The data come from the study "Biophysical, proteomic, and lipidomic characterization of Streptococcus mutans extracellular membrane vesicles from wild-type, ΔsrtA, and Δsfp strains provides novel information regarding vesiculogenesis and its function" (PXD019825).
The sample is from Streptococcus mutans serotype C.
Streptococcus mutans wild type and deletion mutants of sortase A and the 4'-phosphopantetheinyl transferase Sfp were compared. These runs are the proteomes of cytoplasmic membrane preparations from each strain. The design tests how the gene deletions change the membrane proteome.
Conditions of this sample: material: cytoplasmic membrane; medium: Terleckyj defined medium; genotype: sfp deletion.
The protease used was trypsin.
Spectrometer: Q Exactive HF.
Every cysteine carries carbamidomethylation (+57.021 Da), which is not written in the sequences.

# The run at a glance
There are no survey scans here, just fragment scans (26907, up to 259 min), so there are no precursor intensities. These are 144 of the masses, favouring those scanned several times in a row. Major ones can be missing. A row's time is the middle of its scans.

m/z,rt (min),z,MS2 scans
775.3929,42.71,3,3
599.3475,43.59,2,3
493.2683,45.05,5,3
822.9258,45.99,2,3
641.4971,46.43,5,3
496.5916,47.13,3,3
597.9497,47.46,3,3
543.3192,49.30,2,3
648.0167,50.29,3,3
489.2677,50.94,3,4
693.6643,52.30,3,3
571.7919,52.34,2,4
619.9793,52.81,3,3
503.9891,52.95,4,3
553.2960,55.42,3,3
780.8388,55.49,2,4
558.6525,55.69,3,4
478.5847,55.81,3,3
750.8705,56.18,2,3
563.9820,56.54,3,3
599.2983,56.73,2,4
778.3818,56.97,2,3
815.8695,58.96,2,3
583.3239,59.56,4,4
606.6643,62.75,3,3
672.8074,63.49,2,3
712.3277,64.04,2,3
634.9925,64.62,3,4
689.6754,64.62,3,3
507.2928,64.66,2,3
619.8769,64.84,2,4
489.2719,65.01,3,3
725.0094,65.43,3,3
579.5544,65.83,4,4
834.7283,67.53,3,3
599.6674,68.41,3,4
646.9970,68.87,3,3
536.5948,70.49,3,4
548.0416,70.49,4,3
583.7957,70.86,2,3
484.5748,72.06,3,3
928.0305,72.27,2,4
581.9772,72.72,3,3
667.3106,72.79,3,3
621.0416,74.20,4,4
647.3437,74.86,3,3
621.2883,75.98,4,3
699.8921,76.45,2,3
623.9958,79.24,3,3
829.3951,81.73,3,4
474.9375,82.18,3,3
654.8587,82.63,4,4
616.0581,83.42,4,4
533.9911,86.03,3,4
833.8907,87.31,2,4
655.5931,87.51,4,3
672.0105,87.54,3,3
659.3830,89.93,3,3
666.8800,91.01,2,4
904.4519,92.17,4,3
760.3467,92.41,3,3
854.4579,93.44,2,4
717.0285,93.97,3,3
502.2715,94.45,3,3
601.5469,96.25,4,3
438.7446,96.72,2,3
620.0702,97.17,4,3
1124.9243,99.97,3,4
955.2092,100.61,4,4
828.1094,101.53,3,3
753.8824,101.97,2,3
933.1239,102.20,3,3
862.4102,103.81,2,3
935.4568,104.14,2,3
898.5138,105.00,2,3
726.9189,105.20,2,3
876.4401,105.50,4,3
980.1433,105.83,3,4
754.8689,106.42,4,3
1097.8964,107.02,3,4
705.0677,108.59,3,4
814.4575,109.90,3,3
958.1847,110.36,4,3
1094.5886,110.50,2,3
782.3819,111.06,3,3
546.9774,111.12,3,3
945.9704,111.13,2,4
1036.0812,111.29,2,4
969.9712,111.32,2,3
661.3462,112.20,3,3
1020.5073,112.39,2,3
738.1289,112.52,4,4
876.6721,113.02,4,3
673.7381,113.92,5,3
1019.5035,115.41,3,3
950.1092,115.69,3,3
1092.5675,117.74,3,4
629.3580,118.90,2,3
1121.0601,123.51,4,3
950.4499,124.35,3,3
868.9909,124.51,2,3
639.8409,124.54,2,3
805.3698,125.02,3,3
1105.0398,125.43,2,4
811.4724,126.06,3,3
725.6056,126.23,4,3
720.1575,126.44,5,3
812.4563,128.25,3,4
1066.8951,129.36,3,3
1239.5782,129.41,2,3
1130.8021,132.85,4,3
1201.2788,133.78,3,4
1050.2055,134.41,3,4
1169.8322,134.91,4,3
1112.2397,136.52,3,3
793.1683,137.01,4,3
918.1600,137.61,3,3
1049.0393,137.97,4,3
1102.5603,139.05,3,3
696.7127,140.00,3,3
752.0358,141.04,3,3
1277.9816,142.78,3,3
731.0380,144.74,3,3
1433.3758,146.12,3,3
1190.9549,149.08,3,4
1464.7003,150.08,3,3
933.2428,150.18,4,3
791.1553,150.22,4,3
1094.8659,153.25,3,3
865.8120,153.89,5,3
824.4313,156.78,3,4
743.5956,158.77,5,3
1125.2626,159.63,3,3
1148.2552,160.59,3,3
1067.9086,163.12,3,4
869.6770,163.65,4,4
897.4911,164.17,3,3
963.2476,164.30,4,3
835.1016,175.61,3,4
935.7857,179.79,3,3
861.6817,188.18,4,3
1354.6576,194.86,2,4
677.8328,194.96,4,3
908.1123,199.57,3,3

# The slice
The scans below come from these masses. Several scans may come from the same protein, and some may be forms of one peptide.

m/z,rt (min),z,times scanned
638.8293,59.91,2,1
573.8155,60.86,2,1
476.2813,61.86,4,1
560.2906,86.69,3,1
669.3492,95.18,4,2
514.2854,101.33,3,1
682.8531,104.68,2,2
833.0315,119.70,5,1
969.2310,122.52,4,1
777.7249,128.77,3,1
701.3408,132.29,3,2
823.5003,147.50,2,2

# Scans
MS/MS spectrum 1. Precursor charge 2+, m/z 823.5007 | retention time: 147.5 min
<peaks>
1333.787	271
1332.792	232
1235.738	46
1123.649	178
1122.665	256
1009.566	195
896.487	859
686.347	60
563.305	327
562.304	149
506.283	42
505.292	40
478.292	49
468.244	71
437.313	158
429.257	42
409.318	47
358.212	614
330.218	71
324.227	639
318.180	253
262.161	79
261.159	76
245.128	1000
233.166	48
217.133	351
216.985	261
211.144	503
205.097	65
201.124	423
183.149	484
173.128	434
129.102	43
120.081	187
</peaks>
Interpreted peaks:
468.244	y4
686.347	y6
896.487	y8
1009.566	y9
505.292	y9^2+
1122.665	y10
1235.738	y11
1332.792	y12
201.124	b2
129.102	y1-H2O
173.128	a2
324.227	internal-IIP
358.212	internal-PLF
437.313	internal-IIPI
120.081	imm. F
1333.787	y12 iso1
Peptide matches:
- SIIPILIPLFASSFK (firm)

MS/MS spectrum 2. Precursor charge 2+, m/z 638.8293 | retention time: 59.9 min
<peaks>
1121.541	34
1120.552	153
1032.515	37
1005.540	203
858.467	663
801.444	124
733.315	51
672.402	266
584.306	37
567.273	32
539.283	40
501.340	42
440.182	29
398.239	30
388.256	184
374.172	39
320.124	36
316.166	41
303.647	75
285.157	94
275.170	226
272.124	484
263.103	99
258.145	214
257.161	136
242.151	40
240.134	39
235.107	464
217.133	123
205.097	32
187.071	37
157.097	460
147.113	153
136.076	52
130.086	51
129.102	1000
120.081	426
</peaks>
Interpreted peaks:
147.113	y1
275.170	y2
388.256	y3
501.340	y4
672.402	y6
801.444	y7
858.467	y8
1005.540	y9
1120.552	y10
157.097	b2
272.124	b3
130.086	y1-NH3
257.161	y2-H2O
258.145	y2-NH3
129.102	a2
187.071	internal-GE
205.097	internal-FG
235.107	internal-DF-CO
242.151	internal-IQ
263.103	internal-DF
285.157	internal-GNL
320.124	internal-DFG
398.239	internal-GNLI
120.081	imm. F
Peptide matches:
- GVDFGEGNLIQK (firm)

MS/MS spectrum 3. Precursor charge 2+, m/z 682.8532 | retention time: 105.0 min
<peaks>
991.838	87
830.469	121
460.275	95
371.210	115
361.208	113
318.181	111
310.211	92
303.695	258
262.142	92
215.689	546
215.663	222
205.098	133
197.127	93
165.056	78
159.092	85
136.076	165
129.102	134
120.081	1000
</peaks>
Interpreted peaks:
262.142	y2
361.208	y3
460.275	y4
830.469	y7
205.098	b2
129.102	y1-H2O
371.210	internal-AWL
120.081	imm. F
159.092	imm. W
Peptide matches:
- FGSGWAWLVVDK (good)

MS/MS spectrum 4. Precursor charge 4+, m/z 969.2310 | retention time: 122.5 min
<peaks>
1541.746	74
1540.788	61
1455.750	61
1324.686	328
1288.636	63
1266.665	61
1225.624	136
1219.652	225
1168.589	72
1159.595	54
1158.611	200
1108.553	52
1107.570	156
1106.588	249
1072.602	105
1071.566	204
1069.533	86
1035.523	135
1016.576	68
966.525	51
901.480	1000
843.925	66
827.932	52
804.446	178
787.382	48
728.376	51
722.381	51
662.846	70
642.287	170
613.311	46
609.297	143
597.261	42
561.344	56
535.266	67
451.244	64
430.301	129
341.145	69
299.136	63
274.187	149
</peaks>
Interpreted peaks:
430.301	y4
561.344	y5
901.480	y8
451.244	y8^2+
1071.566	y10
1158.611	y11
1069.533	b9
535.266	b9^2+
1168.589	b10
1225.624	b11
613.311	b11^2+
1324.686	b12
662.846	b12^2+
728.376	b21^3+
299.136	internal-PNS
341.145	internal-PNE
642.287	internal-PNEMGL
Peptide matches:
- EFKHEADIVVGVPNSSLSAAMGFAEESGLPNEMGLIK (good)

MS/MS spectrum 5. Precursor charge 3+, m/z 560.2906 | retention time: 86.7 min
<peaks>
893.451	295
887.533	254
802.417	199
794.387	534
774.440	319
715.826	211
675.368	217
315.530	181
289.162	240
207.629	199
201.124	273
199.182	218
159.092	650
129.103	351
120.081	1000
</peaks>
Interpreted peaks:
675.368	y6
774.440	y7
887.533	y8
129.103	y1-H2O
120.081	imm. F
159.092	imm. W
Peptide matches:
- FGSGWAWLVVDKEGK (tentative)

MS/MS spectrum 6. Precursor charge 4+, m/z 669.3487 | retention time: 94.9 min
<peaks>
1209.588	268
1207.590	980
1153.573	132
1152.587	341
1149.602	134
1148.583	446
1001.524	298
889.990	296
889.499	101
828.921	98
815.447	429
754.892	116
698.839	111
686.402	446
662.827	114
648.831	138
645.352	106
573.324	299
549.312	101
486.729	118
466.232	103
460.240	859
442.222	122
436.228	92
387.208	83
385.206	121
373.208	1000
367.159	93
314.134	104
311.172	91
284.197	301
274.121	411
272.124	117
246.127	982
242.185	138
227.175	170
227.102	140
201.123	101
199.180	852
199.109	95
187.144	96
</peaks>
Interpreted peaks:
373.208	y3
460.240	y4
573.324	y5
686.402	y6
815.447	y7
1001.524	y8
1148.583	y9
442.222	y4-H2O
311.172	b3-H2O
662.827	b13-H2O^2+
698.839	b14-NH3^2+
754.892	b15-H2O^2+
828.921	b16-NH3^2+
314.134	internal-SPE
436.228	internal-LNHA
Peptide matches:
- QSLINNGGGHLNHALFWELLSPEK (good)

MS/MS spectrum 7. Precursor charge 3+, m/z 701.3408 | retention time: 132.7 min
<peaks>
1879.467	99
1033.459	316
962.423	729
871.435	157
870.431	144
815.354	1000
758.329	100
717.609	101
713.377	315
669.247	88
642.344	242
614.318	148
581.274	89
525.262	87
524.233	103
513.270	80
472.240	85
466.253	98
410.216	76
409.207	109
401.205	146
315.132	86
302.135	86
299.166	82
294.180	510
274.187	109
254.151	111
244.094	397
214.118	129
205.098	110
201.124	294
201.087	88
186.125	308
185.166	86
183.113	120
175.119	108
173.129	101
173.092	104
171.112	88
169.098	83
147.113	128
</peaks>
Interpreted peaks:
147.113	y1
294.180	y2
409.207	y3
524.233	y4
758.329	y6
815.354	y7
962.423	y8
1033.459	y9
201.124	b2
401.205	b4
642.344	b7
713.377	b8
183.113	b2-H2O
254.151	b3-H2O
173.129	a2
171.112	internal-VA
173.092	internal-TA
201.087	internal-AE
205.098	internal-FG
214.118	internal-AAA
244.094	internal-NE
302.135	internal-TAE
Peptide matches:
- VTAEVAAAINEAFGSFDDFK (firm)

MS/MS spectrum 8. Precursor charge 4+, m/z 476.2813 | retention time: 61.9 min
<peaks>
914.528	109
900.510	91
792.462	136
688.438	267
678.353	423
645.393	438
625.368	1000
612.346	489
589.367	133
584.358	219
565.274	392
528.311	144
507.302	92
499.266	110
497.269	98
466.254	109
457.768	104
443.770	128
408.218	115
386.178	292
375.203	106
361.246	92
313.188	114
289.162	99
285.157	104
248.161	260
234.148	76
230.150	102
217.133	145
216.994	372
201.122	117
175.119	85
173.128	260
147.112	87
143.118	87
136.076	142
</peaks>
Interpreted peaks:
147.112	y1
248.161	y2
361.246	y3
645.393	y6
792.462	y7
914.528	b8
457.768	b8^2+
507.302	b9^2+
230.150	y2-H2O
234.148	b4-NH3^2+
285.157	internal-GLN
Peptide matches:
- IKNKTESLVPFGLNITK (good)
Apparently also in the isolation window: RGGDILHLFENR, charge 3, m/z 476.25; its peaks: y1 175.119, y2 289.162, b4 386.178, b5 499.266, y4 565.274, b6 612.346, y5 678.353

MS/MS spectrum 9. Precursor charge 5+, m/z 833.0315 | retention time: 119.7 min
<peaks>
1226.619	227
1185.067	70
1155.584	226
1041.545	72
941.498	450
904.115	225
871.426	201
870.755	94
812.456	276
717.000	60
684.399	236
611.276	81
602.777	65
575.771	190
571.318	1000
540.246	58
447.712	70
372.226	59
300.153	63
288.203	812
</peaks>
Interpreted peaks:
288.203	y2
571.318	y5
684.399	y6
812.456	y7
941.498	y8
1155.584	y10
1226.619	y11
447.712	b8^2+
540.246	b10^2+
575.771	b11^2+
611.276	b12^2+
870.755	b24^3+
602.777	b12-NH3^2+
300.153	internal-EIG
Peptide matches:
- HHATYVANANAALEKHPEIGENLEVLLADVEQIPADIR (good)

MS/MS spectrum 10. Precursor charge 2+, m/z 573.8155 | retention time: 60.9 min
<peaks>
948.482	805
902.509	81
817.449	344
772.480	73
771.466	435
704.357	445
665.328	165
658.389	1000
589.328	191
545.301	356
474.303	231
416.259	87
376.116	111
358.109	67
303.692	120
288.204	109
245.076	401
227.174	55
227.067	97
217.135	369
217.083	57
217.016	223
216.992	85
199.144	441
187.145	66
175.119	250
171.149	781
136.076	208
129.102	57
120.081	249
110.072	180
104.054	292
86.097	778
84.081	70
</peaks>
Interpreted peaks:
175.119	y1
474.303	y4
589.328	y5
704.357	y6
948.482	y8
199.144	b2
171.149	a2
86.097	imm. L/I
104.054	imm. M
Peptide matches:
- VVMIDDSIVR (firm)
Apparently also in the isolation window: EDMIIEQIR, charge 2, m/z 573.79; its peaks: b2 245.076, y2 288.204, b3 376.116, y3 416.259, y4 545.301, y5 658.389, y7 902.509

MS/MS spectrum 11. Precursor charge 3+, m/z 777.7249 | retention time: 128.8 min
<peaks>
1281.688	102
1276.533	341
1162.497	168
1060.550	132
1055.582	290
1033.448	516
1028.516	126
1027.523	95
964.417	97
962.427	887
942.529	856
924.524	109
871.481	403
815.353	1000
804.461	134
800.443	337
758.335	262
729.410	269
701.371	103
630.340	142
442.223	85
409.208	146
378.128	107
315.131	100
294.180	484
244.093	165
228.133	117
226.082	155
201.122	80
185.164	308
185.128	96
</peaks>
Against scan 7, this peptide measures about 229.15 Da heavier. Shared peaks include that scan's y2, y3, y6, y7, y8 and y9. Shifted by that mass: scan 7's b7 to 871.481 (b9 here), b8 to 942.529 (b10 here).
Interpreted peaks:
294.180	y2
409.208	y3
758.335	y6
815.353	y7
962.427	y8
1033.448	y9
1162.497	y10
1276.533	y11
630.340	b6
729.410	b7
800.443	b8
871.481	b9
942.529	b10
924.524	b10-H2O
1281.688	b13-NH3
185.128	internal-AI
201.122	internal-VT
226.082	internal-NE-H2O
228.133	internal-IN
244.093	internal-NE
315.131	internal-NEA
378.128	internal-FDD
Peptide matches:
- TKVTAEVAAAINEAFGSFDDFK (firm)

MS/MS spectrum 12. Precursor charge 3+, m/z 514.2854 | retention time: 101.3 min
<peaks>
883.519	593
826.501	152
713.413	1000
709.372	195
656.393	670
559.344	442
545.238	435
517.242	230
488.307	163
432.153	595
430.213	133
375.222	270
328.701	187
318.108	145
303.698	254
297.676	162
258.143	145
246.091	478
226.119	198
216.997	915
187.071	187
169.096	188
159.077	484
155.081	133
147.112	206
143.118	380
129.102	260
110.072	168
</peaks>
Interpreted peaks:
147.112	y1
375.222	y3
488.307	y4
559.344	y5
656.393	y6
328.701	y6^2+
713.413	y7
826.501	y8
883.519	y9
187.071	b2
318.108	b3
432.153	b4
545.238	b5
129.102	y1-H2O
258.143	y2-H2O
159.077	a2
517.242	a5
155.081	internal-GP
169.096	internal-PA
226.119	internal-GPA
246.091	internal-MN
430.213	internal-AMNI
Peptide matches:
- DAMNIIGLGPAIVEK (firm)

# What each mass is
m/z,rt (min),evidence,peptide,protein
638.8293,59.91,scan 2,GVDFGEGNLIQK,ecfT
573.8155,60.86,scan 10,VVMIDDSIVR,purF
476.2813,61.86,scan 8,IKNKTESLVPFGLNITK,plsY
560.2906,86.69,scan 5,FGSGWAWLVVDKEGK (uncertain),"sodA, if the peptide is right"
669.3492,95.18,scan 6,QSLINNGGGHLNHALFWELLSPEK,sodA
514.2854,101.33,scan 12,DAMNIIGLGPAIVEK,ligA
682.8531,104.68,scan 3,FGSGWAWLVVDK,sodA
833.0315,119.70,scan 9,HHATYVANANAALEKHPEIGENLEVLLADVEQIPADIR,sodA
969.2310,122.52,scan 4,EFKHEADIVVGVPNSSLSAAMGFAEESGLPNEMGLIK,purF
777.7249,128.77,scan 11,TKVTAEVAAAINEAFGSFDDFK,sodA
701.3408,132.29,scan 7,VTAEVAAAINEAFGSFDDFK,sodA
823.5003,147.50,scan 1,SIIPILIPLFASSFK,ecfT

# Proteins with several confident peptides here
- Scans 1 and 2: 2 peptides of Energy-coupling factor transporter transmembrane protein EcfT (ecfT, A0AAX1K1B1). These scans cover residues 185-196 and 199-213 of its 264 residues.
- Scans 3, 6, 7, 9 and 11: 5 peptides of Superoxide dismutase [Mn/Fe] (sodA, P09738). These scans cover residues 31-114 and 125-136 of its 203 residues. Scan 5 may belong here too.
- Scans 4 and 10: 2 peptides of Amidophosphoribosyltransferase (purF, A0AAX1K2K2). These scans cover residues 281-317 and 353-362 of its 479 residues.